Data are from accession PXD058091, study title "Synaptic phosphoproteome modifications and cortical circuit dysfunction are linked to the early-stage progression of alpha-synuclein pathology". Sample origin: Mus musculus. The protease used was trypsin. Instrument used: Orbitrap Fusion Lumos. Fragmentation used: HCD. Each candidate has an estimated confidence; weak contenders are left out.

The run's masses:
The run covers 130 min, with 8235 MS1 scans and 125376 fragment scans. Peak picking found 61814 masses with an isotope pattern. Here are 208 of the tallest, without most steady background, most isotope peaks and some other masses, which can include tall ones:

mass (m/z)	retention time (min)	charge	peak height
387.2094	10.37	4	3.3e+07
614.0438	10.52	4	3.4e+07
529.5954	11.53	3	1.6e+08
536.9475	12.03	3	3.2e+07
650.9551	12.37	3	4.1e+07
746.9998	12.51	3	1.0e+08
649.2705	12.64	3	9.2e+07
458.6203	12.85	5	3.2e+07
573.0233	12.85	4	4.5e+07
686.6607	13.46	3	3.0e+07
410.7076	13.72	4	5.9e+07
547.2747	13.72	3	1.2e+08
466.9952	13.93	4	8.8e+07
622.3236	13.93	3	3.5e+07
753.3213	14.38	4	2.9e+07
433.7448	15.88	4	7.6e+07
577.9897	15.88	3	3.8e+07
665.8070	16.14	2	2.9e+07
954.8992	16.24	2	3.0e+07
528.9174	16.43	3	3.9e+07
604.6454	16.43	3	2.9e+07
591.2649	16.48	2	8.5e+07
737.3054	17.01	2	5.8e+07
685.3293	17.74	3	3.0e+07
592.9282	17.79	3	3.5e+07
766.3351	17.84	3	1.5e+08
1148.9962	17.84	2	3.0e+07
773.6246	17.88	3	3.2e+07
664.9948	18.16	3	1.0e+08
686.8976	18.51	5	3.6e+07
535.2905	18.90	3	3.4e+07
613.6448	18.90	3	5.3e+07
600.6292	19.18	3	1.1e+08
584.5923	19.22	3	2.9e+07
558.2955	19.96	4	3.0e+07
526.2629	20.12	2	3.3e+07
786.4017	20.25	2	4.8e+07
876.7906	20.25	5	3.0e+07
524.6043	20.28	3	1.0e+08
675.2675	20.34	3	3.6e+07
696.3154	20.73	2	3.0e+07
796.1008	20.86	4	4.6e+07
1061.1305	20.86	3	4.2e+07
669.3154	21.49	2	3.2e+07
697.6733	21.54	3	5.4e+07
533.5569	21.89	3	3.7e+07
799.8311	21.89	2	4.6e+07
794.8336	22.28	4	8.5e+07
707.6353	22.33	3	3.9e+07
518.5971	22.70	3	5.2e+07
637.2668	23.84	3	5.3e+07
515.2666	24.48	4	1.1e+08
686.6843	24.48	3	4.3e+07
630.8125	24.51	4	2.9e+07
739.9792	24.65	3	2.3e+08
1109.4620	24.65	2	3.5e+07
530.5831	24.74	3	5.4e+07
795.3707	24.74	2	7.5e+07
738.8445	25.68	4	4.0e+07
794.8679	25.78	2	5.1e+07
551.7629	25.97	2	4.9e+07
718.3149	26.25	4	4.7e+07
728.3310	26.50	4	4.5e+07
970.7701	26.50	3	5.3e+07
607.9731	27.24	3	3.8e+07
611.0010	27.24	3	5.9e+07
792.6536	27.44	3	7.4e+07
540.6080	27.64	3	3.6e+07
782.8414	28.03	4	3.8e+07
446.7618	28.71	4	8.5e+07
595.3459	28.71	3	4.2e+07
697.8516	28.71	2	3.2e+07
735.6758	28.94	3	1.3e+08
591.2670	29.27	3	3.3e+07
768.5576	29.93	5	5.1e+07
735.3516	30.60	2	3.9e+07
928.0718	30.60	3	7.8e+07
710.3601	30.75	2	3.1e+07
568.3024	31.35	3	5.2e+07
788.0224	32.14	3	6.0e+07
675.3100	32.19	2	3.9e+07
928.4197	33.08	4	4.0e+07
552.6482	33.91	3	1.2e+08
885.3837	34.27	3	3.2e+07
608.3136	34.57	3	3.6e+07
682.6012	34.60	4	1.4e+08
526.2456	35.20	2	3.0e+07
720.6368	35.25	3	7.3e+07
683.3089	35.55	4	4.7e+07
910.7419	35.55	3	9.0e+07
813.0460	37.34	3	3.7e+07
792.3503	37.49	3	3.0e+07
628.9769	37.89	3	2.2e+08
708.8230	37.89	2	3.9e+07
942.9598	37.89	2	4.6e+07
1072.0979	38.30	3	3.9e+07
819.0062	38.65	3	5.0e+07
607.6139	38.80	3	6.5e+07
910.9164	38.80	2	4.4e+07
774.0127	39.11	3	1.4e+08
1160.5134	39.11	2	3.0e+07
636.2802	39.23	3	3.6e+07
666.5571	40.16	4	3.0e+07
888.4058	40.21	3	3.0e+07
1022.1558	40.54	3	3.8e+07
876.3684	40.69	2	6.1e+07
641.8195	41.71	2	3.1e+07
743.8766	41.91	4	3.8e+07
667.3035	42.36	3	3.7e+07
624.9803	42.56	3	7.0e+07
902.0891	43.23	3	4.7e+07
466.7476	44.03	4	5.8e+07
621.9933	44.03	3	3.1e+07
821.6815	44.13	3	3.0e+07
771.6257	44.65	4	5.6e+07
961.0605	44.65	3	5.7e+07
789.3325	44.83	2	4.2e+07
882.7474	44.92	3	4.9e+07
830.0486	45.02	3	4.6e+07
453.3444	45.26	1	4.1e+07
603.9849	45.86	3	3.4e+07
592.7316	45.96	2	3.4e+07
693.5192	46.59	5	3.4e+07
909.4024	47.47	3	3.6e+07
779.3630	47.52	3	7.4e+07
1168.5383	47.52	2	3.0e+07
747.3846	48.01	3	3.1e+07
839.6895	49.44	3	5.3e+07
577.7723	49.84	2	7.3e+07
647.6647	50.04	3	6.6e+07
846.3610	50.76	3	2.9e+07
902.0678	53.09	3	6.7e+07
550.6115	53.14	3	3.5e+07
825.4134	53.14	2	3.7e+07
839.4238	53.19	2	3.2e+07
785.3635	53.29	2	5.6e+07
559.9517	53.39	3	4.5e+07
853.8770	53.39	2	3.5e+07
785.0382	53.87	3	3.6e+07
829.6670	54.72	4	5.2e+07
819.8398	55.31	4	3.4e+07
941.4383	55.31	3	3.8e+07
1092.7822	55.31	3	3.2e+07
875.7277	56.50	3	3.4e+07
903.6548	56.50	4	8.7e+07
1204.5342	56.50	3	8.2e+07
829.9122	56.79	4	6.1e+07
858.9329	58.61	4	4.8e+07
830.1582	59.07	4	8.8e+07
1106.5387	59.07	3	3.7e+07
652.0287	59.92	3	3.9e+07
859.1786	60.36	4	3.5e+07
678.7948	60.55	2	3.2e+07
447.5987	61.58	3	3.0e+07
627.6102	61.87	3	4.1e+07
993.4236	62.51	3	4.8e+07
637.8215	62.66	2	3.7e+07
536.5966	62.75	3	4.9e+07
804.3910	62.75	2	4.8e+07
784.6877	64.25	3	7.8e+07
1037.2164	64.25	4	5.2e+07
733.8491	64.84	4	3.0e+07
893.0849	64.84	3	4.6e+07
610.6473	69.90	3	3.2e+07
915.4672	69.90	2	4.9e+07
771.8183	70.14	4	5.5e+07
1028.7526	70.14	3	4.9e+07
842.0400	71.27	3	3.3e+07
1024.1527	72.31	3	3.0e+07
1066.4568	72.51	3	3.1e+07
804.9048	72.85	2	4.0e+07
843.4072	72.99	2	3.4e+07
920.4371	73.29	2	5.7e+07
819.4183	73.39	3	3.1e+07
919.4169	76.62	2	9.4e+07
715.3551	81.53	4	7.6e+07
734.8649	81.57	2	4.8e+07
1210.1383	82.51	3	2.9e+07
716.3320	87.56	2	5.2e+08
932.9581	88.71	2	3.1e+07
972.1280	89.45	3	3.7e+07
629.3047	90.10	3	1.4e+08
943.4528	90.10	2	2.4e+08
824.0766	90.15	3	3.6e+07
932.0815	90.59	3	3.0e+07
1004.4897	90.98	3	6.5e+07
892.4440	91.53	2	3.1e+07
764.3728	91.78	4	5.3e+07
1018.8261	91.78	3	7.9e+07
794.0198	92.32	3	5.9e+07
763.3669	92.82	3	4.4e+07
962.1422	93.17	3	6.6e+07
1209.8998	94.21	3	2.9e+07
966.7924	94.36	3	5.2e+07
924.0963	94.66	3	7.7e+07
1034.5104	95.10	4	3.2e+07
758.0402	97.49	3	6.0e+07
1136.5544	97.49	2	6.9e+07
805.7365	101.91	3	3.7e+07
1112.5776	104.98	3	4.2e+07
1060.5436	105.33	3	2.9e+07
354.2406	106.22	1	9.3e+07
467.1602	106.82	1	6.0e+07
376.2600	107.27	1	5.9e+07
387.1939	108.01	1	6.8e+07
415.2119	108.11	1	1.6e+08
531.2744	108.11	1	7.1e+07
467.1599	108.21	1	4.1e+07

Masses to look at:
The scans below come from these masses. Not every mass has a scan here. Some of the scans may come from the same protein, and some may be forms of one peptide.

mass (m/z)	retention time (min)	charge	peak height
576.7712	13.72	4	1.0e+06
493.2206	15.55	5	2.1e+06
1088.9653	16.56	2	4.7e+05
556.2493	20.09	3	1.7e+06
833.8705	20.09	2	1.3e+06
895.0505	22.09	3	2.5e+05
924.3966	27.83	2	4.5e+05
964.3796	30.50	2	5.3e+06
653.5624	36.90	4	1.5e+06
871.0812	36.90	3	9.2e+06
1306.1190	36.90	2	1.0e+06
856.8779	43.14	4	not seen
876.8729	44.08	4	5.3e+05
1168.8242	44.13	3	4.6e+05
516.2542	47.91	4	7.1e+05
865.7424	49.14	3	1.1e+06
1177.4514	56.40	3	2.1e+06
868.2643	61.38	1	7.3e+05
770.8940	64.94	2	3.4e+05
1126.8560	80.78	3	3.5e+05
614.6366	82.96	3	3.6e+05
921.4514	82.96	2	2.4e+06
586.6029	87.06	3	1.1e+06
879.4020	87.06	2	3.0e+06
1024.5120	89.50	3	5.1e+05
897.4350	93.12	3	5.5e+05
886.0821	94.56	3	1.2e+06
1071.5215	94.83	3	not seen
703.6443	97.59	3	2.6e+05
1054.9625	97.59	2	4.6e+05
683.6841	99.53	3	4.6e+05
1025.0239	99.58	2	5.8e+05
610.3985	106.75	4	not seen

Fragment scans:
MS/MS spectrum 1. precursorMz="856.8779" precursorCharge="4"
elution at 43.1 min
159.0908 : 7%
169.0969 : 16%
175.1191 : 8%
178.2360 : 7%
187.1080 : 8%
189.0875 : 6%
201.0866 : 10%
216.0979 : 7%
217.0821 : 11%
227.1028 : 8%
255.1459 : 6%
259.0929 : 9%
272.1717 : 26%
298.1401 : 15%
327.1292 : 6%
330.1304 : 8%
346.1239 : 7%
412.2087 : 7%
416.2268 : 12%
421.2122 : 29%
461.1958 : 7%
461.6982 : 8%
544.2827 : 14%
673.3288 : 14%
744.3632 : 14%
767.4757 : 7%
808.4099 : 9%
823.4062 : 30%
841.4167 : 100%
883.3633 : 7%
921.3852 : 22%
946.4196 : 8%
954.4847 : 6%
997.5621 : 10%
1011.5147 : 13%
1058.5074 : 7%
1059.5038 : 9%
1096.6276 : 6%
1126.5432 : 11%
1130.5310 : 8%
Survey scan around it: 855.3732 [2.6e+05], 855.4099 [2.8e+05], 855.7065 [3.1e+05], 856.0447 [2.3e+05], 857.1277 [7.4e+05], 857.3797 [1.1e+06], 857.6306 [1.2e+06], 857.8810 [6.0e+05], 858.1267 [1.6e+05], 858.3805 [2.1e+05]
Best hit: VSEEAESQQWDTSKGDQVS(+79.97)QNGLPAEQGSPR (less likely) or VSEEAESQQWDTS(+79.97)KGDQVSQNGLPAEQGSPR (less likely) or VSEEAES(+79.97)QQWDTSKGDQVSQNGLPAEQGSPR (less likely) or VSEEAESQQWDT(+79.97)SKGDQVSQNGLPAEQGSPR (less likely)
The fragments leave the site open.
Protein: Spectrin beta chain, non-erythrocytic 1 (Sptbn1, Q62261)
Peak annotations (first sequence): 159.0908 is imm(W), 169.0969 is b2-18, 175.1191 is y1, 187.1080 is b2, 189.0875 is internal-TS, 201.0866 is internal-EA, 216.0979 is internal-SQ, 217.0821 is internal-SE, 255.1459 is y2-17, 259.0929 is internal-EE, 272.1717 is y2, 298.1401 is b3-18, 330.1304 is internal-EEA, 346.1239 is internal-SEE, 412.2087 is y8-18(2+), 416.2268 is y4, 421.2122 is y8(2+), 544.2827 is y5, 673.3288 is y6, 744.3632 is y7, 823.4062 is y8-18, 841.4167 is y8, 1011.5147 is y10

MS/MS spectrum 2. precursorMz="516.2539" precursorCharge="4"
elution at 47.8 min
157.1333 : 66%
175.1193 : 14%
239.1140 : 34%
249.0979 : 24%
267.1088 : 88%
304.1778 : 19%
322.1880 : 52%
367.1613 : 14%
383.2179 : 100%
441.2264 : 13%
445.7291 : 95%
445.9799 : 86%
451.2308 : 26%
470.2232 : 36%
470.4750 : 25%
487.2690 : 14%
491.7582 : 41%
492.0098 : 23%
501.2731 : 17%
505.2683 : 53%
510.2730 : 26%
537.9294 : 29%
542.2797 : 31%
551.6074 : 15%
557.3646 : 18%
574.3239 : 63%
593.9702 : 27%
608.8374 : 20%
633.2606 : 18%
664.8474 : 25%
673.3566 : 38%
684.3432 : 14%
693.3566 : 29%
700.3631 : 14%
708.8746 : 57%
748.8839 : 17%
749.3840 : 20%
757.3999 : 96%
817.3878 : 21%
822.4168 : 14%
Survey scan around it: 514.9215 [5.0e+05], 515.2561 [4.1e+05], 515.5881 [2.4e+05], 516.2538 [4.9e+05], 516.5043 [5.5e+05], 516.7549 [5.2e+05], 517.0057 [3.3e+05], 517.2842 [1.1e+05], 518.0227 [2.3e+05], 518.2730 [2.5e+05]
Best hit: AIHEPAES(+79.97)PREFFRPAK (highly likely)
Protein: Protein ZNF365 (Znf365, Q8BG89)
Peak annotations: 157.1333 is a2, 239.1140 is internal-HE-28, 249.0979 is internal-HE-18, 267.1088 is internal-HE, 304.1778 is b3-18, 322.1880 is b3, 451.2308 is b4, 470.2232 is y15(4+), 470.4750 is y15(4+) iso1, 491.7582 is precursor-98(4+), 492.0098 is precursor-98(4+) iso1, 537.9294 is y13(3+), 574.3239 is y9(2+), 608.8374 is y10-98(2+), 673.3566 is y11-98(2+), 708.8746 is y12-98(2+), 757.3999 is y13-98(2+), 817.3878 is b8-98

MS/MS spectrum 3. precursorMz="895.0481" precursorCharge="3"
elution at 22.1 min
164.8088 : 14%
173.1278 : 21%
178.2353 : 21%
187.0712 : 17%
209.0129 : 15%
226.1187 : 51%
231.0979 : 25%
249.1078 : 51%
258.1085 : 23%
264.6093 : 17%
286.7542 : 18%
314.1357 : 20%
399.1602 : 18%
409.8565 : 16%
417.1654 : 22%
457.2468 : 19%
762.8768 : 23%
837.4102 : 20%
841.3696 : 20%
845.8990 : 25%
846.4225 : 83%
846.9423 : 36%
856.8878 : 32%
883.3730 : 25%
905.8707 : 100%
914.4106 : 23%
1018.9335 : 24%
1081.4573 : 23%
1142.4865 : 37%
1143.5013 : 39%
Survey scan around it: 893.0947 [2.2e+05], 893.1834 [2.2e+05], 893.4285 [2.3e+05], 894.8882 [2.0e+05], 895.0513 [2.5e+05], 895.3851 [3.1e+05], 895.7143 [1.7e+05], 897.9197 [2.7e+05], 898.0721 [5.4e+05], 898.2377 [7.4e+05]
Best hit: none found

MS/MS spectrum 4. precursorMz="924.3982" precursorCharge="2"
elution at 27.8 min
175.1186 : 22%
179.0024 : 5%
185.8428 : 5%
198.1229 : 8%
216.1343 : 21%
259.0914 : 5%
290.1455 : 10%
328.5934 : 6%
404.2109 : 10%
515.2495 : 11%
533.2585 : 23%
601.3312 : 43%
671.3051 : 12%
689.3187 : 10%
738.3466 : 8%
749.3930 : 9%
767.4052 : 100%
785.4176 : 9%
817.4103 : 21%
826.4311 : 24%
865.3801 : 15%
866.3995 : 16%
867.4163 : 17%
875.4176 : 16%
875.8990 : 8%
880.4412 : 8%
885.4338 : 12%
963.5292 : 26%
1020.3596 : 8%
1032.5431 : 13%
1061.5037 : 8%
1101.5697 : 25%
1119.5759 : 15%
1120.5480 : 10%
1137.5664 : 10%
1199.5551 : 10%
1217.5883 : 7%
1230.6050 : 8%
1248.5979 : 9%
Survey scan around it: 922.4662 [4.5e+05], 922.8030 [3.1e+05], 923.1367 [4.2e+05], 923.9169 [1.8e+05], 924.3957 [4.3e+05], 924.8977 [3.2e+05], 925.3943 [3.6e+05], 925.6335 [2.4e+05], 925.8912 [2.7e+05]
Best hit: TSSKESS(+79.97)PVPS(+79.97)PTLDR (more likely than not) or TSSKES(+79.97)SPVPS(+79.97)PTLDR (less likely)
The fragments leave the site open.
Protein: Spectrin beta chain, non-erythrocytic 1 (Sptbn1, Q62261)
Peak annotations (first sequence): 175.1186 is y1, 198.1229 is internal-SK-18, 216.1343 is internal-SK, 290.1455 is y2, 404.2109 is b4, 515.2495 is b5-18, 533.2585 is b5, 601.3312 is y5, 689.3187 is b7-98, 767.4052 is y7-98, 865.3801 is y7, 875.4176 is precursor-98(2+), 885.4338 is b9-98, 963.5292 is y9-98, 1061.5037 is y9

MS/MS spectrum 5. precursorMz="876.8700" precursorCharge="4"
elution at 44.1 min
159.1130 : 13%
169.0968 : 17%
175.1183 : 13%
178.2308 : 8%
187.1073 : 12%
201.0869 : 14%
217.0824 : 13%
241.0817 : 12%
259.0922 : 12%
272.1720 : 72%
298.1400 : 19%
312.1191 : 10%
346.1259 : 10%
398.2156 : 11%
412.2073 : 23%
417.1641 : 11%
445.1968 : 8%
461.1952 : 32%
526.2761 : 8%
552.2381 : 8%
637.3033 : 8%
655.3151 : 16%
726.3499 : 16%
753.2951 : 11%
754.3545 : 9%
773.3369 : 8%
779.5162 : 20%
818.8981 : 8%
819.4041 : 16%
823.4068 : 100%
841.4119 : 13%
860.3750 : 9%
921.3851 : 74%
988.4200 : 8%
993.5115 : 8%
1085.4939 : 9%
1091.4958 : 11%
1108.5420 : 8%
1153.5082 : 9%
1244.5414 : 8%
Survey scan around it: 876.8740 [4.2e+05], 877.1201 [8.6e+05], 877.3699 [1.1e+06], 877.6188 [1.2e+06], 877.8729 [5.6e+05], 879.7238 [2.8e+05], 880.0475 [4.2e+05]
Best hit: VSEEAESQQWDTSKGDQVS(+79.97)QNGLPAEQGS(+79.97)PR (less likely) or VSEEAESQQWDTS(+79.97)KGDQVSQNGLPAEQGS(+79.97)PR (less likely) or VSEEAESQQWDT(+79.97)SKGDQVSQNGLPAEQGS(+79.97)PR (less likely)
The fragments leave the site open.
Protein: Spectrin beta chain, non-erythrocytic 1 (Sptbn1, Q62261)
Peak annotations (first sequence): 159.1130 is a2, 169.0968 is b2-18, 175.1183 is y1, 187.1073 is b2, 201.0869 is internal-EA, 217.0824 is internal-SE, 241.0817 is internal-EE-18, 259.0922 is internal-EE, 272.1720 is y2, 298.1400 is b3-18, 346.1259 is internal-SEE, 398.2156 is y4-98, 412.2073 is y8-98(2+), 417.1641 is internal-SEEA, 445.1968 is b4, 461.1952 is y8(2+), 526.2761 is y5-98, 655.3151 is y6-98, 726.3499 is y7-98, 753.2951 is y6, 823.4068 is y8-98, 860.3750 is b8, 921.3851 is y8, 988.4200 is b9, 993.5115 is y10-98, 1091.4958 is y10

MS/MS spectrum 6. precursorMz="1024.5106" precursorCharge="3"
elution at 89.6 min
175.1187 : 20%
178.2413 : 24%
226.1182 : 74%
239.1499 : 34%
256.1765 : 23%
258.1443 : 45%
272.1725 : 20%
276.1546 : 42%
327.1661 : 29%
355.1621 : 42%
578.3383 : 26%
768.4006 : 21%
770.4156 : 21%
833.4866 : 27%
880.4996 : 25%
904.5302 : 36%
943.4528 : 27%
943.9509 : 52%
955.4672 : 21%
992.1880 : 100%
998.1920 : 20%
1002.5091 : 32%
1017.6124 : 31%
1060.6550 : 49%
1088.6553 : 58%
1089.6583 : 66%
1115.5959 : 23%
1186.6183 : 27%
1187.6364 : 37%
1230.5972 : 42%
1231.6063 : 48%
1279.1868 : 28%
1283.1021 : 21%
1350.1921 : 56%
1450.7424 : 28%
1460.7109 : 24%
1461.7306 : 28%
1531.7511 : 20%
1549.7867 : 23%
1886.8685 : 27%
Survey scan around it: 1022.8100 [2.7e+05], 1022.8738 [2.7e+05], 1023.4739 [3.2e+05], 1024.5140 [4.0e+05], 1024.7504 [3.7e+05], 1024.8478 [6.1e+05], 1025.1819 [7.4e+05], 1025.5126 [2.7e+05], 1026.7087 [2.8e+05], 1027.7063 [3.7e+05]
Best hit: VRPGS(+79.97)VLAAALAPQEATEPVRDVSWDEK (highly likely)
Protein: G protein-regulated inducer of neurite outgrowth 1 (Gprin1, Q3UNH4)
Peak annotations: 239.1499 is b2-17, 256.1765 is b2, 258.1443 is y2-18, 276.1546 is y2, 355.1621 is internal-PQE, 578.3383 is b6-98, 833.4866 is b9-98, 904.5302 is b10-98, 943.4528 is y16(2+), 943.9509 is y16(2+) iso1, 1002.5091 is b10, 1017.6124 is b11-98, 1088.6553 is b12-98, 1089.6583 is b12-98 iso1, 1115.5959 is b11, 1186.6183 is b12, 1230.5972 is y10, 1231.6063 is y10 iso1, 1460.7109 is y12, 1531.7511 is y13

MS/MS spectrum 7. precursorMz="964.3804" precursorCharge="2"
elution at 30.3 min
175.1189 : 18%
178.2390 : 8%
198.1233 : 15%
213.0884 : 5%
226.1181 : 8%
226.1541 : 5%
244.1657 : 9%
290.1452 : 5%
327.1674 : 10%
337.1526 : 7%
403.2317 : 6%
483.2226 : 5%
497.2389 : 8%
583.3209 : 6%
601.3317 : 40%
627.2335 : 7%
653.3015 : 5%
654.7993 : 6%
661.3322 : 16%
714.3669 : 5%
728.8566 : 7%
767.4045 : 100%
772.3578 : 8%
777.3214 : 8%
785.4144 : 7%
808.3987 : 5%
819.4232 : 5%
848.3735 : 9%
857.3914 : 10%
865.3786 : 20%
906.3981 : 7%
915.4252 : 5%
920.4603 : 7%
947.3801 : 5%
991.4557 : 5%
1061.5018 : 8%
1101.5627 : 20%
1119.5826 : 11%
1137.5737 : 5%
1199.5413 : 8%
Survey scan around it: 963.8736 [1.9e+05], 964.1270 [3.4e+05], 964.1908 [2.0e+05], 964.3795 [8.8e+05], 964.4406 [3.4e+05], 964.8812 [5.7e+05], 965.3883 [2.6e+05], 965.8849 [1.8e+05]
Best hit: TS(+79.97)S(+79.97)KESSPVPS(+79.97)PTLDR (less likely) or T(+79.97)SS(+79.97)KESSPVPS(+79.97)PTLDR (less likely) or T(+79.97)S(+79.97)SKESSPVPS(+79.97)PTLDR (less likely) or TSSKES(+79.97)S(+79.97)PVPS(+79.97)PTLDR (less likely)
The fragments leave the site open.
Protein: Spectrin beta chain, non-erythrocytic 1 (Sptbn1, Q62261), if the peptide is right
Peak annotations (first sequence): 175.1189 is y1, 290.1452 is y2, 403.2317 is y3, 583.3209 is y5-18, 601.3317 is y5, 767.4045 is y7-98, 865.3786 is y7, 1061.5018 is y9, 1137.5737 is y11-98

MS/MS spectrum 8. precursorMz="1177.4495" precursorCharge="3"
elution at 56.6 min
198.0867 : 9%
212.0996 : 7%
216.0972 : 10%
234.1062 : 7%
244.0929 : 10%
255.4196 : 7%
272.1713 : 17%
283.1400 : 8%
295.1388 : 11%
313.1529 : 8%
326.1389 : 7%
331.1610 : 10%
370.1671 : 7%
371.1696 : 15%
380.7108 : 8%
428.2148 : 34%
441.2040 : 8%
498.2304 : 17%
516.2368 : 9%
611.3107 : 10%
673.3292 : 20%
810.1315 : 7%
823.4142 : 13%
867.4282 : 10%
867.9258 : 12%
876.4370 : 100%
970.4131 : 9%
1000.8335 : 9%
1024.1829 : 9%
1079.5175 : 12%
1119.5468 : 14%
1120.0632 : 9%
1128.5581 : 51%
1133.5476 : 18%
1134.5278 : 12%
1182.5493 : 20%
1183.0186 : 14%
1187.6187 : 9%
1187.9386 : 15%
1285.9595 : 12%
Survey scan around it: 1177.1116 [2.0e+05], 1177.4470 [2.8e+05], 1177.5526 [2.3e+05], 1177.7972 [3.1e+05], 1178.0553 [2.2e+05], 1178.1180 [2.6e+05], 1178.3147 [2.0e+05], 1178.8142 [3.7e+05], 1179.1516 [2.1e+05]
Best hit: no reliable match

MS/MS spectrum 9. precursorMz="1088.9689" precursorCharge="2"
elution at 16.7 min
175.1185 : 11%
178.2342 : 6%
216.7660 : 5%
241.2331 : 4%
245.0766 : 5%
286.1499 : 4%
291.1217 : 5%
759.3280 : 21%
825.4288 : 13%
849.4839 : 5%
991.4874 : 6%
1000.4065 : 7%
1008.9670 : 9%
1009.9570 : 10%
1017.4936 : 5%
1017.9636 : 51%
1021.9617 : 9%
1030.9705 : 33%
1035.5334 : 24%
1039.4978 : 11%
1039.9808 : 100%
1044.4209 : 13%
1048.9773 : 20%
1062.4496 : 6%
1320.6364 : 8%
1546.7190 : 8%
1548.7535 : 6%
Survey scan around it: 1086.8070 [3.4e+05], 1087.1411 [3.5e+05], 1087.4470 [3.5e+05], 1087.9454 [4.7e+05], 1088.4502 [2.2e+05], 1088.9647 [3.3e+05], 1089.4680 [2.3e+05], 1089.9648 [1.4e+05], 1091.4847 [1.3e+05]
Best hit: REEQTDTS(+79.97)DGESVTHHIR (about even) or REEQTDT(+79.97)SDGESVTHHIR (less likely)
The fragments leave the site open.
Protein: Guanine nucleotide-binding protein-like 1 (Gnl1, P36916)
Peak annotations (first sequence): 175.1185 is y1, 286.1499 is b2, 759.3280 is b6, 849.4839 is y7, 1035.5334 is y9, 1039.9808 is precursor-98(2+), 1044.4209 is b9-98, 1320.6364 is y12-98

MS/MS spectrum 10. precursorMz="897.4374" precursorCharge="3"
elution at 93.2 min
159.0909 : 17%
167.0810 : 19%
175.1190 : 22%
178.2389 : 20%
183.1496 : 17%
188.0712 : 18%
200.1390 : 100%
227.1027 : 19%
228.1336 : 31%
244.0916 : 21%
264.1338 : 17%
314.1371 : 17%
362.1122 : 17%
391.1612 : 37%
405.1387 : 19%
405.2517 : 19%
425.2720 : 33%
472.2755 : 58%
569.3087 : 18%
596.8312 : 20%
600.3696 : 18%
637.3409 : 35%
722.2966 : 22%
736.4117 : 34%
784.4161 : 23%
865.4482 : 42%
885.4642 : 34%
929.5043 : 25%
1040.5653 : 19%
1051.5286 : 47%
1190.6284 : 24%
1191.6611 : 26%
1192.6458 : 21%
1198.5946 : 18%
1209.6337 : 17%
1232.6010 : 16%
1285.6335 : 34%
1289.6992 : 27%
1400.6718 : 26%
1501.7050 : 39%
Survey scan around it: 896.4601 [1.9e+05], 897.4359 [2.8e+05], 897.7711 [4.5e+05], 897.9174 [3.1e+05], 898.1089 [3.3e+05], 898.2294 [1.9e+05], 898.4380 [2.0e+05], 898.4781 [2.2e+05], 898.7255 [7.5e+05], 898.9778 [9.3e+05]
Best hit: NIDQSEFEGFSFVNSEFLKPEVK (about even)
Protein: Isoform Beta-II of Protein kinase C beta type (Prkcb, P68404-2), if the peptide is right
Peak annotations: 200.1390 is a2, 228.1336 is b2, 472.2755 is y4, 600.3696 is y5, 1190.6284 is y10, 1289.6992 is y11

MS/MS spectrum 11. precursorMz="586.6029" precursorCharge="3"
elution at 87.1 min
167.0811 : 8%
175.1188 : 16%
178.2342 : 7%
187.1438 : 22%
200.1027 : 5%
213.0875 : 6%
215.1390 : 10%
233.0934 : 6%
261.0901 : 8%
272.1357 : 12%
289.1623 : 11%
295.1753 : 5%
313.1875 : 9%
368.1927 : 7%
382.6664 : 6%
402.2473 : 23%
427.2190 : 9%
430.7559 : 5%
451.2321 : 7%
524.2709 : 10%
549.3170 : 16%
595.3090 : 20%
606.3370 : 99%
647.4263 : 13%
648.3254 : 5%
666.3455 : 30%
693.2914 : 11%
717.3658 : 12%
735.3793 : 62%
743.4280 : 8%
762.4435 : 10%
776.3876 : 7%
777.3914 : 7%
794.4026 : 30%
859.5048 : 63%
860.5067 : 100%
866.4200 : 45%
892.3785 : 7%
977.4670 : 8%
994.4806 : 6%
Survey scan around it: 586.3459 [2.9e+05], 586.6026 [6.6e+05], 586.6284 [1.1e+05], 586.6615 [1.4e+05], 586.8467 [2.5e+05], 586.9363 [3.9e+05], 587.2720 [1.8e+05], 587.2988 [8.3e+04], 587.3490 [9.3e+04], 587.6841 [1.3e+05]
Best hit: TLET(+79.97)PAAQMEGFLNR (highly likely)
Protein: Spectrin beta chain, non-erythrocytic 1 (Sptbn1, Q62261)
Peak annotations: 175.1188 is y1, 187.1438 is a2, 200.1027 is internal-AQ, 215.1390 is b2, 233.0934 is internal-ME-28, 261.0901 is internal-ME, 272.1357 is y2-17, 289.1623 is y2, 368.1927 is y6(2+), 402.2473 is y3, 427.2190 is b4-98, 524.2709 is b5-98, 549.3170 is y4, 595.3090 is b6-98, 606.3370 is y5, 666.3455 is b7-98, 693.2914 is b6, 717.3658 is y6-18, 735.3793 is y6, 794.4026 is b8-98, 866.4200 is y7, 892.3785 is b8, 994.4806 is y8

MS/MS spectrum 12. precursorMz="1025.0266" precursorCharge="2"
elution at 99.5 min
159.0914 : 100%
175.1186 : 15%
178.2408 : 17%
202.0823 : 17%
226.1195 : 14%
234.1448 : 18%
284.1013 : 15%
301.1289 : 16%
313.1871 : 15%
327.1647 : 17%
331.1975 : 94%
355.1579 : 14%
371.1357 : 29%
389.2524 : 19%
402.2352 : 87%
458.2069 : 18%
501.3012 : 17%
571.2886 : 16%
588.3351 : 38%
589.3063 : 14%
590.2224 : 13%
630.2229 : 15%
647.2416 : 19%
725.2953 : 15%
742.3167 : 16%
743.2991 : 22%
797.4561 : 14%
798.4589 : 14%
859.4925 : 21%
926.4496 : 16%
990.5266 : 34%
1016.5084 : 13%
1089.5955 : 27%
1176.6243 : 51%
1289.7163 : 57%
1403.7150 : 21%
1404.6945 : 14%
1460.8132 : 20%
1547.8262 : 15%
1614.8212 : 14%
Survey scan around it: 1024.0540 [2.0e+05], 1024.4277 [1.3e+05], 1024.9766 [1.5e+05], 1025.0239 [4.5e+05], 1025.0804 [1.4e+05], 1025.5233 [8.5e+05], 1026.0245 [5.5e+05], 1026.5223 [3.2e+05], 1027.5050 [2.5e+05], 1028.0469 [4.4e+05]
Best hit: DSWNSGIISVMSALSVAPSK (almost certain)
Protein: MICOS complex subunit MIC13 (Micos13, Q8R404)
Peak annotations: 159.0914 is imm(W), 202.0823 is internal-NS, 234.1448 is y2, 301.1289 is internal-WN, 313.1871 is y3-18, 331.1975 is y3, 371.1357 is b3-18, 402.2352 is y4, 501.3012 is y5, 588.3351 is y6, 590.2224 is b5, 630.2229 is b6-17, 647.2416 is b6, 742.3167 is b7-18, 743.2991 is b7-17, 859.4925 is y9, 990.5266 is y10, 1016.5084 is precursor-17(2+), 1089.5955 is y11, 1176.6243 is y12, 1289.7163 is y13

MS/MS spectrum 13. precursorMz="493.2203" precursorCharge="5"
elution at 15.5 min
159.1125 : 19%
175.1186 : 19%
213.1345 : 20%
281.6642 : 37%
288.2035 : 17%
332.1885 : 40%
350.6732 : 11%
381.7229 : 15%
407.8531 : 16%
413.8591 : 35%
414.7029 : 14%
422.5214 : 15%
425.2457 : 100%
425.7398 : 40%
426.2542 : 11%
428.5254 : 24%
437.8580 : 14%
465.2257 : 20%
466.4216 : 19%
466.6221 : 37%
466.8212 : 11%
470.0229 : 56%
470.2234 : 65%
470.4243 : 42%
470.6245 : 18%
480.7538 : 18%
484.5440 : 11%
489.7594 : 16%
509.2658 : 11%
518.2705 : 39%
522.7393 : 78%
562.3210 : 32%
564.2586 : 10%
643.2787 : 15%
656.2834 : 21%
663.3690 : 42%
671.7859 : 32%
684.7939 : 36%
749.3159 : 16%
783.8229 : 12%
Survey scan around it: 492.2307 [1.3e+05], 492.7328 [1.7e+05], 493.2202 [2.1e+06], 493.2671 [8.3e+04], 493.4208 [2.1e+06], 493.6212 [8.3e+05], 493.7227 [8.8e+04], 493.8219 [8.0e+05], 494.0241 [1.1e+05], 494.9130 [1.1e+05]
Best hit: ERREEQTDT(+79.97)SDGESVTHHIR (more likely than not) or ERREEQTDTS(+79.97)DGESVTHHIR (less likely)
The fragments leave the site open.
Protein: Guanine nucleotide-binding protein-like 1 (Gnl1, P36916)
Peak annotations (first sequence): 175.1186 is y1, 213.1345 is y3(2+), 281.6642 is y4(2+), 288.2035 is y2, 332.1885 is y5(2+), 350.6732 is b5(2+), 381.7229 is y6(2+), 414.7029 is b6(2+), 465.2257 is b7(2+), 480.7538 is y8-18(2+), 489.7594 is y8(2+), 509.2658 is y9-18(2+), 518.2705 is y9(2+), 522.7393 is b8(2+), 562.3210 is y4, 564.2586 is b9-98(2+), 663.3690 is y5

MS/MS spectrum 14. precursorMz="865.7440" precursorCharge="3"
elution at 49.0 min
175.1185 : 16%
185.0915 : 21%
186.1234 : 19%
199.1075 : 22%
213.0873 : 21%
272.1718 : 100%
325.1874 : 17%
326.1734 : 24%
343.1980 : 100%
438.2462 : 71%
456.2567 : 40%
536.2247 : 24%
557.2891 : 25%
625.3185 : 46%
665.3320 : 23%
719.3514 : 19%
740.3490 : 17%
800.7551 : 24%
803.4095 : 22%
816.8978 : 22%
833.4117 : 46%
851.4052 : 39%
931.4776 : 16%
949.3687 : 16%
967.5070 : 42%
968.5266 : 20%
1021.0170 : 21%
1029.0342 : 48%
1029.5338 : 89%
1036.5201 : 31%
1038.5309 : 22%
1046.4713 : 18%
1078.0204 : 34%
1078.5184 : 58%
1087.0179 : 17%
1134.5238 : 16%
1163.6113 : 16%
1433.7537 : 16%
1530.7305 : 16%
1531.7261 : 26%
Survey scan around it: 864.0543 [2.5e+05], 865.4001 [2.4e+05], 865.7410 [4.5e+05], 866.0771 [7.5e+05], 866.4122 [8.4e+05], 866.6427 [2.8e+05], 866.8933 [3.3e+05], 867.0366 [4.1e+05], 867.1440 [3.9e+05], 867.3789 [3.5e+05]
Best hit: KVDPPTTVEPVSLGKADSAS(+79.97)PS(+79.97)PR (about even) or KVDPPTTVEPVSLGKADS(+79.97)ASPS(+79.97)PR (less likely) or KVDPPTTVEPVSLGKADS(+79.97)AS(+79.97)PSPR (less likely)
The fragments leave the site open.
Protein: G protein-regulated inducer of neurite outgrowth 1 (Gprin1, Q3UNH4)
Peak annotations (first sequence): 175.1185 is y1, 272.1718 is y2, 325.1874 is b3-18, 326.1734 is b3-17, 343.1980 is b3, 438.2462 is y4-98, 536.2247 is y4, 625.3185 is internal-PPTTVE, 949.3687 is y9-98, 967.5070 is b9, 1078.0204 is y21-98(2+), 1078.5184 is y21-98(2+) iso1, 1530.7305 is y15-98, 1531.7261 is y15-98 iso1

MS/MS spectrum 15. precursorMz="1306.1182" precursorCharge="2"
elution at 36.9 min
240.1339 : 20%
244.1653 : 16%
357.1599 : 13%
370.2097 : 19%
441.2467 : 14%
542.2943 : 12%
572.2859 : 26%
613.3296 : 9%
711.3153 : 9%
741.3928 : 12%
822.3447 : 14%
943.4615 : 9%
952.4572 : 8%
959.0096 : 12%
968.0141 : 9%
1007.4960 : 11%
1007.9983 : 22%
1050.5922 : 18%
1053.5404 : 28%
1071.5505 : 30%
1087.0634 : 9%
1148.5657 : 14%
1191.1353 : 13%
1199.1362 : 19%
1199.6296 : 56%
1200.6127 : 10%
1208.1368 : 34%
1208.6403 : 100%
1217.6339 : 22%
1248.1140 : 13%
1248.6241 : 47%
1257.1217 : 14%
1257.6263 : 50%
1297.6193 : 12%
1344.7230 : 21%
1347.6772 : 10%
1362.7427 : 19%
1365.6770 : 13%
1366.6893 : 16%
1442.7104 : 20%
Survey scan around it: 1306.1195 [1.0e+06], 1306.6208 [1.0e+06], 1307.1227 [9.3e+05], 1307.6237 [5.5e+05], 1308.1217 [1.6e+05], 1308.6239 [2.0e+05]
Best hit: ELEKPMQSKPQS(+79.97)PVIQATAGS(+79.97)PK (highly likely)
Protein: Brefeldin A-inhibited guanine nucleotide-exchange protein 2 (Arfgef2, A2A5R2)
Peak annotations: 244.1653 is y2, 357.1599 is internal-PMQ, 370.2097 is y4-98, 441.2467 is y5-98, 542.2943 is y6-98, 572.2859 is internal-PMQSK, 613.3296 is y7-98, 711.3153 is y7, 741.3928 is y8-98, 822.3447 is y8-17, 943.4615 is b8, 952.4572 is y9, 1007.4960 is y19-98(2+), 1007.9983 is y19-98(2+) iso1, 1050.5922 is y11-98, 1053.5404 is b9-18, 1071.5505 is b9, 1148.5657 is y11, 1257.1217 is precursor-98(2+), 1297.6193 is precursor-17(2+), 1365.6770 is b12-98, 1366.6893 is b12-98 iso1, 1442.7104 is y14-98

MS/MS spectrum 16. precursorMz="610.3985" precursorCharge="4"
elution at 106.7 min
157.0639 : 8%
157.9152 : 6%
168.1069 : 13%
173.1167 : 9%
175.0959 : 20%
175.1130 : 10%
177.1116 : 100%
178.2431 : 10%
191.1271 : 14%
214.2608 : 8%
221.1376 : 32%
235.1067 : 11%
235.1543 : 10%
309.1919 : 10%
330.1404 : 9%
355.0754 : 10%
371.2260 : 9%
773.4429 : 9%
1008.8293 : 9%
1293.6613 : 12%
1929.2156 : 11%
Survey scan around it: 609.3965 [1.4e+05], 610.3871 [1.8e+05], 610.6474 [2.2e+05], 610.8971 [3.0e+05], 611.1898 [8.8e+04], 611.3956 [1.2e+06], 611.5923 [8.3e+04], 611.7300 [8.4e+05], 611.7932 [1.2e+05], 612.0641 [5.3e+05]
Best hit: not identified

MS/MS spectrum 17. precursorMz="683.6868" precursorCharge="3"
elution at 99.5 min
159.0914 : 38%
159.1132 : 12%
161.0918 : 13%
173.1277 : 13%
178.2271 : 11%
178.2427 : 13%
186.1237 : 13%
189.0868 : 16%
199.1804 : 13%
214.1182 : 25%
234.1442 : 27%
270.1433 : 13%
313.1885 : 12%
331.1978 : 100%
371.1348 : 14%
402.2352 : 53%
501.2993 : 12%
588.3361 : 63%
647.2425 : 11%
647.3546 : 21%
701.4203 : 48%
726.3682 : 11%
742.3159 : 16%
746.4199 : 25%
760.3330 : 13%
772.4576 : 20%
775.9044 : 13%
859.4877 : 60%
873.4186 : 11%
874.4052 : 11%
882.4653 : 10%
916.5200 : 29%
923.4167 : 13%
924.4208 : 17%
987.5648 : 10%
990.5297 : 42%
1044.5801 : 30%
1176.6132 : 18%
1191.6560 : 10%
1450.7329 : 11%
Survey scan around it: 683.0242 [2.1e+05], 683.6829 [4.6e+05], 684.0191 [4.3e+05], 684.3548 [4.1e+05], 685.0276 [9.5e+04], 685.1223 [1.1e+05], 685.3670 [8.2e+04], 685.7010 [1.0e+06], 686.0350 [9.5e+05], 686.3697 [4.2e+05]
The same neutral mass as scan 12, in a different charge state and at about the same time. The peaks in common include that scan's b6, y2, y3, y4, y5, y6, y9 and y10.
Best hit: DSWNSGIISVMSALSVAPSK (almost certain)
Protein: MICOS complex subunit MIC13 (Micos13, Q8R404)
Peak annotations: 159.0914 is imm(W), 234.1442 is y2, 313.1885 is y3-18, 331.1978 is y3, 371.1348 is b3-18, 402.2352 is y4, 501.2993 is y5, 588.3361 is y6, 647.2425 is b6, 701.4203 is y7, 742.3159 is b7-18, 760.3330 is b7, 772.4576 is y8, 859.4877 is y9, 873.4186 is b8, 990.5297 is y10
Probable co-eluting peptide: TSVNVVGDSFGAGIVYHLSK, 3+, precursor 684.02. Ions: 189.0868 is b2, 647.3546 is y5, 746.4199 is y6, 916.5200 is y8, 987.5648 is y9, 1044.5801 is y10, 1191.6560 is y11, 1450.7329 is y14

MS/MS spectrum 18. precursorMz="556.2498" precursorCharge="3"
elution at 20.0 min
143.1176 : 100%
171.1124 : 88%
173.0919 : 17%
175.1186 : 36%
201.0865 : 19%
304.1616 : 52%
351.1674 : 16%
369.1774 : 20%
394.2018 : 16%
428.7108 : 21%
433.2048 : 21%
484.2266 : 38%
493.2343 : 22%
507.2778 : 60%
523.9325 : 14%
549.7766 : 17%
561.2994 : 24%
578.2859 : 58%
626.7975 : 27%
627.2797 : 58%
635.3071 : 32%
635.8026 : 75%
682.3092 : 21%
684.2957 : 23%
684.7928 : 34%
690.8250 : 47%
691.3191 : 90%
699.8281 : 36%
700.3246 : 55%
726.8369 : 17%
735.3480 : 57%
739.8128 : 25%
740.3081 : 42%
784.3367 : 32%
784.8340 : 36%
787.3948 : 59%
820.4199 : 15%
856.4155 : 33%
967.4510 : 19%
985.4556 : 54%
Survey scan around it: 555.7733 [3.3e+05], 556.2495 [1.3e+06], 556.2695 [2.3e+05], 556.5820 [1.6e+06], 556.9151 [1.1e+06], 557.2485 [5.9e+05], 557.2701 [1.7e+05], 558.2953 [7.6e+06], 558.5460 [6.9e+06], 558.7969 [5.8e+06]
Best hit: VAENGLES(+79.97)PEKEER (almost certain)
Protein: Serine/threonine-protein kinase LMTK3 (Lmtk3, Q5XJV6)
Peak annotations: 143.1176 is a2, 171.1124 is b2, 173.0919 is internal-AE-28, 175.1186 is y1, 201.0865 is internal-AE, 304.1616 is y2, 394.2018 is y6(2+), 428.7108 is y7-98(2+), 433.2048 is y3, 493.2343 is y8-98(2+), 549.7766 is y9-98(2+), 561.2994 is y4, 578.2859 is y10-98(2+), 627.2797 is y10(2+), 635.3071 is y11-98(2+), 684.2957 is y11(2+), 684.7928 is y11(2+) iso1, 699.8281 is y12-98(2+), 700.3246 is y12-98(2+) iso1, 735.3480 is y13-98(2+), 739.8128 is y12-18(2+), 740.3081 is y12-17(2+), 784.3367 is y13(2+), 784.8340 is y13(2+) iso1, 787.3948 is y6, 856.4155 is y7-98, 985.4556 is y8-98

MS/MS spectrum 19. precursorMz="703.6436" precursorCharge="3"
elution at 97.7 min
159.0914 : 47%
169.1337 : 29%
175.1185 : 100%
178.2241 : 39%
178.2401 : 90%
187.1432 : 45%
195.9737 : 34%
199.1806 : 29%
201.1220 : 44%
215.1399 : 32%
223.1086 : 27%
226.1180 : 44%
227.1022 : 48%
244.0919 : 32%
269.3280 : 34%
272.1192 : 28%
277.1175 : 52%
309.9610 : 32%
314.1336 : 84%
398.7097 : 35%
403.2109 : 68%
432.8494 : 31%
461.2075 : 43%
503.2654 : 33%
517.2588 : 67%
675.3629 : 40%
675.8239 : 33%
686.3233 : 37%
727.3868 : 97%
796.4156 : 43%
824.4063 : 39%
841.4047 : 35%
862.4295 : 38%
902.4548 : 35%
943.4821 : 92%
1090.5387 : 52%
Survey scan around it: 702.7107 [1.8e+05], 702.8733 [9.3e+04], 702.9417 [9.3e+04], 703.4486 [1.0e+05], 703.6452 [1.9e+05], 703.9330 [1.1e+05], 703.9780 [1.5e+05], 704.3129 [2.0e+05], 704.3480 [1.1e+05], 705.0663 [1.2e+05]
Best hit: ATENDIYNFFS(+79.97)PLNPMR (highly likely)
Protein: Heterogeneous nuclear ribonucleoprotein H2 (Hnrnph2, P70333)
Peak annotations: 175.1185 is y1, 398.7097 is y7-98(2+), 403.2109 is y3, 517.2588 is y4, 727.3868 is y6, 796.4156 is y7-98, 943.4821 is y8-98, 1090.5387 is y9-98

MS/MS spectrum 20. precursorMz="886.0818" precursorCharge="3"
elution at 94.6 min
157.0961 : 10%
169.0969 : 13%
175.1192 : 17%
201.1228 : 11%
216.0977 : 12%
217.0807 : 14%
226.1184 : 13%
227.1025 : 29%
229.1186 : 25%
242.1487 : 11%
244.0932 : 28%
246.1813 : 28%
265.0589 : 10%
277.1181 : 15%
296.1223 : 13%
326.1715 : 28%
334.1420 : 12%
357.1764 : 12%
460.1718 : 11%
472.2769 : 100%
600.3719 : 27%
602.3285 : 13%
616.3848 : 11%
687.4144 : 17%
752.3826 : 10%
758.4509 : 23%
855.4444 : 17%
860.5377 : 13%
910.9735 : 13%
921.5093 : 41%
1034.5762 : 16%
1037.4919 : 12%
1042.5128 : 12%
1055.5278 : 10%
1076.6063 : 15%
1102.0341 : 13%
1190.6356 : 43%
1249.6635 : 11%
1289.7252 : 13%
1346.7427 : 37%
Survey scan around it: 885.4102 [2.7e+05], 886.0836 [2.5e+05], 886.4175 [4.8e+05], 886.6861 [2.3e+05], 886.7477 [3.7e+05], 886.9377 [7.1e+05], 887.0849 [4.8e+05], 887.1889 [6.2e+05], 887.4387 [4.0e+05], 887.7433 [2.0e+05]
Best hit: IDQSEFEGFS(+79.97)FVNSEFLKPEVK (highly likely) or IDQS(+79.97)EFEGFSFVNSEFLKPEVK (less likely)
The fragments leave the site open.
Protein: Isoform Beta-II of Protein kinase C beta type (Prkcb, P68404-2)
Peak annotations (first sequence): 201.1228 is a2, 216.0977 is internal-QS, 217.0807 is internal-SE, 227.1025 is internal-PE, 229.1186 is b2, 244.0932 is internal-DQ, 246.1813 is y2, 277.1181 is internal-EF, 326.1715 is internal-PEV, 334.1420 is internal-FEG, 357.1764 is b3, 472.2769 is y4, 600.3719 is y5, 855.4444 is y15-98(2+), 860.5377 is y7, 1042.5128 is y17(2+), 1076.6063 is y9, 1190.6356 is y10, 1289.7252 is y11

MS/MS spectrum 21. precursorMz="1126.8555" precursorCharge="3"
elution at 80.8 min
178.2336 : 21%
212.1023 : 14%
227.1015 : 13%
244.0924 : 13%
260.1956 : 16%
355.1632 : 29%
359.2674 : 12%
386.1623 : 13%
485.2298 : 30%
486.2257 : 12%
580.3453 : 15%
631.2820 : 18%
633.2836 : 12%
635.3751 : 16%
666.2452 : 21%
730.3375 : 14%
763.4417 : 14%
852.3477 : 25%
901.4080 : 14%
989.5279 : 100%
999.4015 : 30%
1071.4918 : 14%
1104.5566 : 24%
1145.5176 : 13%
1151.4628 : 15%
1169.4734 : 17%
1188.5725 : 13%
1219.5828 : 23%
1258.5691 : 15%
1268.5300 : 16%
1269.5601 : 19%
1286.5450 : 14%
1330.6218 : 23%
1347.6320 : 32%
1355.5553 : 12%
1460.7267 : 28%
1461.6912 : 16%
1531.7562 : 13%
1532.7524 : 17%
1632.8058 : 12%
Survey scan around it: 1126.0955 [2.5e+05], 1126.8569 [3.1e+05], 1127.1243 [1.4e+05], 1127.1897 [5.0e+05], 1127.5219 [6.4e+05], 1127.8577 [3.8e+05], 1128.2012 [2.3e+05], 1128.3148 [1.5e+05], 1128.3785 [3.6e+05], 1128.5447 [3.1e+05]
Best hit: RC(+57.02)S(+79.97)VTSVESTVSSGTQTAIQDDPEQFEVIK (highly likely) or RC(+57.02)SVTS(+79.97)VESTVSSGTQTAIQDDPEQFEVIK (less likely)
The fragments leave the site open.
Protein: Brefeldin A-inhibited guanine nucleotide-exchange protein 2 (Arfgef2, A2A5R2)
Peak annotations (first sequence): 227.1015 is internal-PE, 244.0924 is internal-QD, 260.1956 is y2, 355.1632 is internal-PEQ, 359.2674 is y3, 386.1623 is b3-98, 485.2298 is b4-98, 635.3751 is y5, 666.2452 is b5-18, 730.3375 is internal-PEQFEV, 763.4417 is y6, 852.3477 is b7-18, 901.4080 is b8-98, 989.5279 is y8, 999.4015 is b8, 1071.4918 is b20-18(2+), 1104.5566 is y9, 1169.4734 is b10-18, 1188.5725 is b11-98, 1219.5828 is y10, 1268.5300 is b11-18, 1286.5450 is b11, 1330.6218 is y11-17, 1347.6320 is y11, 1355.5553 is b12-18, 1460.7267 is y12, 1531.7562 is y13, 1532.7524 is y13 iso1, 1632.8058 is y14

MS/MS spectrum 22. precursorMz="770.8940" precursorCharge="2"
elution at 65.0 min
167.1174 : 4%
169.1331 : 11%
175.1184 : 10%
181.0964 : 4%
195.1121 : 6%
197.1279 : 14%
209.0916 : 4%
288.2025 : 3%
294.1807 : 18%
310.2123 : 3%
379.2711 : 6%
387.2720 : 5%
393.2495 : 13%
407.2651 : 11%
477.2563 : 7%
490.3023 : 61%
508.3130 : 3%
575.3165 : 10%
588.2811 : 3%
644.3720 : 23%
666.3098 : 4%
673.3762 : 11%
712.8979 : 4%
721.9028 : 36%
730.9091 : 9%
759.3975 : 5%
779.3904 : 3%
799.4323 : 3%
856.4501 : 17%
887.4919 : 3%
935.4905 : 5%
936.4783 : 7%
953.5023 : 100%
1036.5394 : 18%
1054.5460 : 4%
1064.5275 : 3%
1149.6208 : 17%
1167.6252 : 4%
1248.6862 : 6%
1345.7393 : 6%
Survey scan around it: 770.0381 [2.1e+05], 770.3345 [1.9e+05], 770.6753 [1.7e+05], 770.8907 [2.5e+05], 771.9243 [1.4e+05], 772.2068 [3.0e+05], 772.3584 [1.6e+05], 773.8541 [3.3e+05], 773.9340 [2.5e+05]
Best hit: PPVLT(+79.97)PPDQEVIR (almost certain)
Protein: Isoform Beta-II of Protein kinase C beta type (Prkcb, P68404-2)
Peak annotations: 167.1174 is a2, 169.1331 is internal-PV-28, 175.1184 is y1, 195.1121 is b2, 197.1279 is internal-PV, 288.2025 is y2, 294.1807 is b3, 310.2123 is internal-PVL, 379.2711 is a4, 387.2720 is y3, 407.2651 is b4, 477.2563 is y8(2+), 490.3023 is b5-98, 575.3165 is y10-98(2+), 588.2811 is b5, 644.3720 is y5, 666.3098 is internal-PPDQEV, 673.3762 is y12-98(2+), 721.9028 is precursor-98(2+), 759.3975 is y6, 799.4323 is b8-98, 856.4501 is y7, 935.4905 is y8-18, 936.4783 is y8-17, 953.5023 is y8, 1036.5394 is y9-98, 1149.6208 is y10-98, 1248.6862 is y11-98, 1345.7393 is y12-98

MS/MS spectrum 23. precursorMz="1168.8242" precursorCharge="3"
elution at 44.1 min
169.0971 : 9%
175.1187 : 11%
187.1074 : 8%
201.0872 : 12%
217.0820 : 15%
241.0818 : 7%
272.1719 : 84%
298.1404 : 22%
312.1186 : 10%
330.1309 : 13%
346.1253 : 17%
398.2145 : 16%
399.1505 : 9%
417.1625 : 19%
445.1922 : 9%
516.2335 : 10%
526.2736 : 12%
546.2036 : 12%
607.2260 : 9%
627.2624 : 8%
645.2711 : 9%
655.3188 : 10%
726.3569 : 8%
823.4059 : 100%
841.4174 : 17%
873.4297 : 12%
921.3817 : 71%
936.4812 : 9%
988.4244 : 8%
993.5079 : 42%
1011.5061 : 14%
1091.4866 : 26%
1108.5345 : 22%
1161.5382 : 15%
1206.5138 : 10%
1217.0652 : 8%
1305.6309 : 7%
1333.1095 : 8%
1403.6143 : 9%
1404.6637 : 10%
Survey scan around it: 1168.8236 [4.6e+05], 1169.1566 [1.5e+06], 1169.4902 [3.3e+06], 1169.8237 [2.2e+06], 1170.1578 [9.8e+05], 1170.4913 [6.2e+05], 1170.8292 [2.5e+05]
Best hit: VSEEAESQQWDTSKGDQVS(+79.97)QNGLPAEQGS(+79.97)PR (more likely than not) or VSEEAESQQWDTS(+79.97)KGDQVSQNGLPAEQGS(+79.97)PR (less likely) or VSEEAESQQWDT(+79.97)SKGDQVSQNGLPAEQGS(+79.97)PR (less likely)
The fragments leave the site open.
Protein: Spectrin beta chain, non-erythrocytic 1 (Sptbn1, Q62261)
Peak annotations (first sequence): 169.0971 is b2-18, 175.1187 is y1, 187.1074 is b2, 201.0872 is internal-EA, 217.0820 is internal-SE, 272.1719 is y2, 298.1404 is b3-18, 312.1186 is internal-EEA-18, 330.1309 is internal-EEA, 346.1253 is internal-SEE, 398.2145 is y4-98, 417.1625 is internal-SEEA, 445.1922 is b4, 516.2335 is b5, 526.2736 is y5-98, 607.2260 is y5-17, 627.2624 is b6-18, 645.2711 is b6, 655.3188 is y6-98, 726.3569 is y7-98, 823.4059 is y8-98, 921.3817 is y8, 936.4812 is y9-98, 988.4244 is b9, 993.5079 is y10-98, 1091.4866 is y10

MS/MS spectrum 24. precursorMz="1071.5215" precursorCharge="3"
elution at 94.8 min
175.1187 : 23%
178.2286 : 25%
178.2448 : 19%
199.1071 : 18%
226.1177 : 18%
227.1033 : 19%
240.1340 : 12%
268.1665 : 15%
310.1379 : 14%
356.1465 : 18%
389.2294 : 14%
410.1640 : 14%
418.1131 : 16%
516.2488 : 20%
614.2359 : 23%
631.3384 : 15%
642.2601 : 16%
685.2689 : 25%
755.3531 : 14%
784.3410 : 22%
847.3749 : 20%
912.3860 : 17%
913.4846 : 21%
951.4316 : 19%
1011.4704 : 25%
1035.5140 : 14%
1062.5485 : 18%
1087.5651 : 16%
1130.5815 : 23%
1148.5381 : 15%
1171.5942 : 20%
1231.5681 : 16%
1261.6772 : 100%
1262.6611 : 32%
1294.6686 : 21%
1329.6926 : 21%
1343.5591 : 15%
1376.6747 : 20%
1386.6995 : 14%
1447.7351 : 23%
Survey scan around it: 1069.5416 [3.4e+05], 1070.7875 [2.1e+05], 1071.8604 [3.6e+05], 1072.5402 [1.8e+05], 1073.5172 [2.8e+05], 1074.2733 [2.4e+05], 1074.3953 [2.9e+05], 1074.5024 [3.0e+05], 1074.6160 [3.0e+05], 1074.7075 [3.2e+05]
Best hit: (+42.01)-AHS(+79.97)PVAVQVPGMQNNIADPEELFTKLER (highly likely)
Protein: Serine/threonine-protein kinase 26 (Stk26, Q99JT2)
Peak annotations: 175.1187 is y1, 268.1665 is internal-PVA, 356.1465 is internal-PEE, 418.1131 is b3, 516.2488 is b5-98, 614.2359 is b5, 631.3384 is y10(2+), 685.2689 is b6, 784.3410 is b7, 912.3860 is b8, 913.4846 is b9-98, 1011.4704 is b9, 1261.6772 is y10, 1447.7351 is y12

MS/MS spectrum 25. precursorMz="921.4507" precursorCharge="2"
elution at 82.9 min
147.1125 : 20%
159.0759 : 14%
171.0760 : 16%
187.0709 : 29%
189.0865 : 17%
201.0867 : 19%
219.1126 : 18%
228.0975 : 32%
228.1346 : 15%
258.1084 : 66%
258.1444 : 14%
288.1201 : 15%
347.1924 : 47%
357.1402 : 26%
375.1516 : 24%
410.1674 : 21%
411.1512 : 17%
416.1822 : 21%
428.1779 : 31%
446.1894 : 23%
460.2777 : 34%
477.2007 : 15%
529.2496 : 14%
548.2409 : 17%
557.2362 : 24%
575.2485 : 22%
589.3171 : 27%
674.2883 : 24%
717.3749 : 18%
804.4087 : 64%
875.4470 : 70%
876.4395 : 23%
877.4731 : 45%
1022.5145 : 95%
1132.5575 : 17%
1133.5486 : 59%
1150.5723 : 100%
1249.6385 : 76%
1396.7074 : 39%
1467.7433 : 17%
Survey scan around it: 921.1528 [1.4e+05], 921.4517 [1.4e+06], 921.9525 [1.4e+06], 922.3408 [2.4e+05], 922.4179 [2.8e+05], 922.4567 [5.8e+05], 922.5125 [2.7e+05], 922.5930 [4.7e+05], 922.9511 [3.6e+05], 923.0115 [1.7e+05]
Best hit: STGEAFVQFASQEIAEK (almost certain)
Protein: Heterogeneous nuclear ribonucleoprotein H2 (Hnrnph2, P70333) (or a close relative)
Peak annotations: 147.1125 is y1, 159.0759 is internal-TG, 171.0760 is b2-18, 187.0709 is internal-GE, 189.0865 is b2, 201.0867 is internal-EA, 219.1126 is internal-AF, 228.0975 is b3-18, 228.1346 is internal-VQ, 258.1084 is internal-QE, 258.1444 is y2-18, 288.1201 is internal-TGE, 347.1924 is y3, 357.1402 is b4-18, 375.1516 is b4, 428.1779 is b5-18, 446.1894 is b5, 460.2777 is y4, 575.2485 is b6-18, 589.3171 is y5, 717.3749 is y6, 804.4087 is y7, 875.4470 is y8, 1022.5145 is y9, 1132.5575 is y10-18, 1133.5486 is y10-17, 1150.5723 is y10, 1249.6385 is y11, 1396.7074 is y12, 1467.7433 is y13

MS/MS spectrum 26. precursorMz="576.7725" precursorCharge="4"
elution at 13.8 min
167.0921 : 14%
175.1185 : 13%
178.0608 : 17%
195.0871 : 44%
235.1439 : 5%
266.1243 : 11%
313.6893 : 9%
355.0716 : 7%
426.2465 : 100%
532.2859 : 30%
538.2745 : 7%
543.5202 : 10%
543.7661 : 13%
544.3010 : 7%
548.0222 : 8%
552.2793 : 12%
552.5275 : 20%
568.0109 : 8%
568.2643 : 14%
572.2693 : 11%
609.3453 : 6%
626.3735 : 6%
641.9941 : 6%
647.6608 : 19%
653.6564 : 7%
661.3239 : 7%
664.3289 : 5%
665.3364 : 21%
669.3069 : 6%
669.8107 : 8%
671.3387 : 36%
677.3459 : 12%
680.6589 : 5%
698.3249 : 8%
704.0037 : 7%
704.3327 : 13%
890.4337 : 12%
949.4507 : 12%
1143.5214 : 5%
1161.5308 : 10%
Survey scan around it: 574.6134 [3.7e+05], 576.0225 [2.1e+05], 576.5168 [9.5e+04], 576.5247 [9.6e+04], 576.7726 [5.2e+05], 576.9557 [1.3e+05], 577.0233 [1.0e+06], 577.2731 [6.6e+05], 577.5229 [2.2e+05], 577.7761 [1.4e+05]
Best hit: GHAGGQRPEPSS(+79.97)PDGPAPPTRR (more likely than not) or GHAGGQRPEPS(+79.97)SPDGPAPPTRR (less likely)
The fragments leave the site open.
Protein: GTP-binding protein REM 2 (Rem2, Q8VEL9)
Peak annotations (first sequence): 167.0921 is a2, 175.1185 is y1, 195.0871 is b2, 266.1243 is b3, 313.6893 is y5(2+), 426.2465 is y8(2+), 532.2859 is y10(2+), 552.2793 is precursor-98(4+), 552.5275 is precursor-98(4+) iso1, 572.2693 is precursor-18(4+), 609.3453 is y5-17, 626.3735 is y5, 661.3239 is y18(3+), 664.3289 is b7, 704.0037 is y20(3+), 704.3327 is y20(3+) iso1, 890.4337 is b9, 1143.5214 is b12-98

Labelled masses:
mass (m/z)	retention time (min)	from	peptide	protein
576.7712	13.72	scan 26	GHAGGQRPEPSS(+79.97)PDGPAPPTRR (site uncertain)	Rem2
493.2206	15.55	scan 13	ERREEQTDT(+79.97)SDGESVTHHIR (site uncertain)	Gnl1
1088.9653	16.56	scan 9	REEQTDTS(+79.97)DGESVTHHIR (site uncertain)	Gnl1
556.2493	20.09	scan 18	VAENGLES(+79.97)PEKEER	Lmtk3
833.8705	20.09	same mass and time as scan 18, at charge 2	VAENGLES(+79.97)PEKEER	Lmtk3
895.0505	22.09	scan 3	unknown	-
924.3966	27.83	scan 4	TSSKESS(+79.97)PVPS(+79.97)PTLDR (site uncertain)	Sptbn1
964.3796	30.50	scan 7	TS(+79.97)S(+79.97)KESSPVPS(+79.97)PTLDR (only a guess)	Sptbn1, if the peptide is right
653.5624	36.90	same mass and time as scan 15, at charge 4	ELEKPMQSKPQS(+79.97)PVIQATAGS(+79.97)PK	Arfgef2
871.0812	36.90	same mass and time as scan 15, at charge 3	ELEKPMQSKPQS(+79.97)PVIQATAGS(+79.97)PK	Arfgef2
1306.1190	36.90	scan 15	ELEKPMQSKPQS(+79.97)PVIQATAGS(+79.97)PK	Arfgef2
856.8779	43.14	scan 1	VSEEAESQQWDTSKGDQVS(+79.97)QNGLPAEQGSPR (site uncertain)	Sptbn1
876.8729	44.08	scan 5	VSEEAESQQWDTSKGDQVS(+79.97)QNGLPAEQGS(+79.97)PR (site uncertain)	Sptbn1
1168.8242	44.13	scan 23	VSEEAESQQWDTSKGDQVS(+79.97)QNGLPAEQGS(+79.97)PR (site uncertain)	Sptbn1
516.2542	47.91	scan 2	AIHEPAES(+79.97)PREFFRPAK	Znf365
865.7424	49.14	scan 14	KVDPPTTVEPVSLGKADSAS(+79.97)PS(+79.97)PR (site uncertain)	Gprin1
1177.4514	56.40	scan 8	unknown	-
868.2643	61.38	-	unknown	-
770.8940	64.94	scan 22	PPVLT(+79.97)PPDQEVIR	Prkcb
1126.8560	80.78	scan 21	RC(+57.02)S(+79.97)VTSVESTVSSGTQTAIQDDPEQFEVIK (site uncertain)	Arfgef2
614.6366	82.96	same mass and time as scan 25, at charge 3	STGEAFVQFASQEIAEK	Hnrnph2 (or a close relative)
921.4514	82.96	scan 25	STGEAFVQFASQEIAEK	Hnrnph2 (or a close relative)
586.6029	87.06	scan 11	TLET(+79.97)PAAQMEGFLNR	Sptbn1
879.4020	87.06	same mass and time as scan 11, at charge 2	TLET(+79.97)PAAQMEGFLNR	Sptbn1
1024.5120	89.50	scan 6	VRPGS(+79.97)VLAAALAPQEATEPVRDVSWDEK	Gprin1
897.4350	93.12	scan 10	NIDQSEFEGFSFVNSEFLKPEVK (uncertain)	Prkcb, if the peptide is right
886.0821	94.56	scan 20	IDQSEFEGFS(+79.97)FVNSEFLKPEVK (site uncertain)	Prkcb
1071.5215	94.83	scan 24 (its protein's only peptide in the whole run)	(+42.01)-AHS(+79.97)PVAVQVPGMQNNIADPEELFTKLER	Stk26 (rests on one peptide)
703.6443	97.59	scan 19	ATENDIYNFFS(+79.97)PLNPMR	Hnrnph2
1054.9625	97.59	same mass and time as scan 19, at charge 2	ATENDIYNFFS(+79.97)PLNPMR	Hnrnph2
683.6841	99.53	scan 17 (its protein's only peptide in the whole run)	DSWNSGIISVMSALSVAPSK	Micos13 (rests on one peptide)
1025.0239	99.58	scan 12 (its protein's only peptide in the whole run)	DSWNSGIISVMSALSVAPSK	Micos13 (rests on one peptide)
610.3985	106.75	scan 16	unknown	-

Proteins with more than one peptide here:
- Scans 1, 4, 5, 11 and 23: 3 peptides of Spectrin beta chain, non-erythrocytic 1 (Sptbn1, Q62261). These scans cover residues 2109-2139, 2158-2173 and 2191-2205 of its 2363 residues. Scan 7 may belong here too.
- Scans 6 and 14: 2 peptides of G protein-regulated inducer of neurite outgrowth 1 (Gprin1, Q3UNH4). These scans cover residues 601-624 and 813-840 of its 932 residues.
- Scans 9 and 13: 2 peptides of Guanine nucleotide-binding protein-like 1 (Gnl1, P36916). These scans cover residues 42-61 of its 607 residues.
- Scans 15 and 21: 2 peptides of Brefeldin A-inhibited guanine nucleotide-exchange protein 2 (Arfgef2, A2A5R2). These scans cover residues 207-229 and 619-648 of its 1792 residues.
- Scans 19 and 25: 2 peptides of Heterogeneous nuclear ribonucleoprotein H2 (Hnrnph2, P70333). These scans cover residues 151-167 and 300-316 of its 449 residues. 1 of the peptides could also come from a close relative.
- Scans 20 and 22: 2 peptides of Isoform Beta-II of Protein kinase C beta type (Prkcb, P68404-2). These scans cover residues 637-649 and 651-672 of its 673 residues. Scan 10 may belong here too.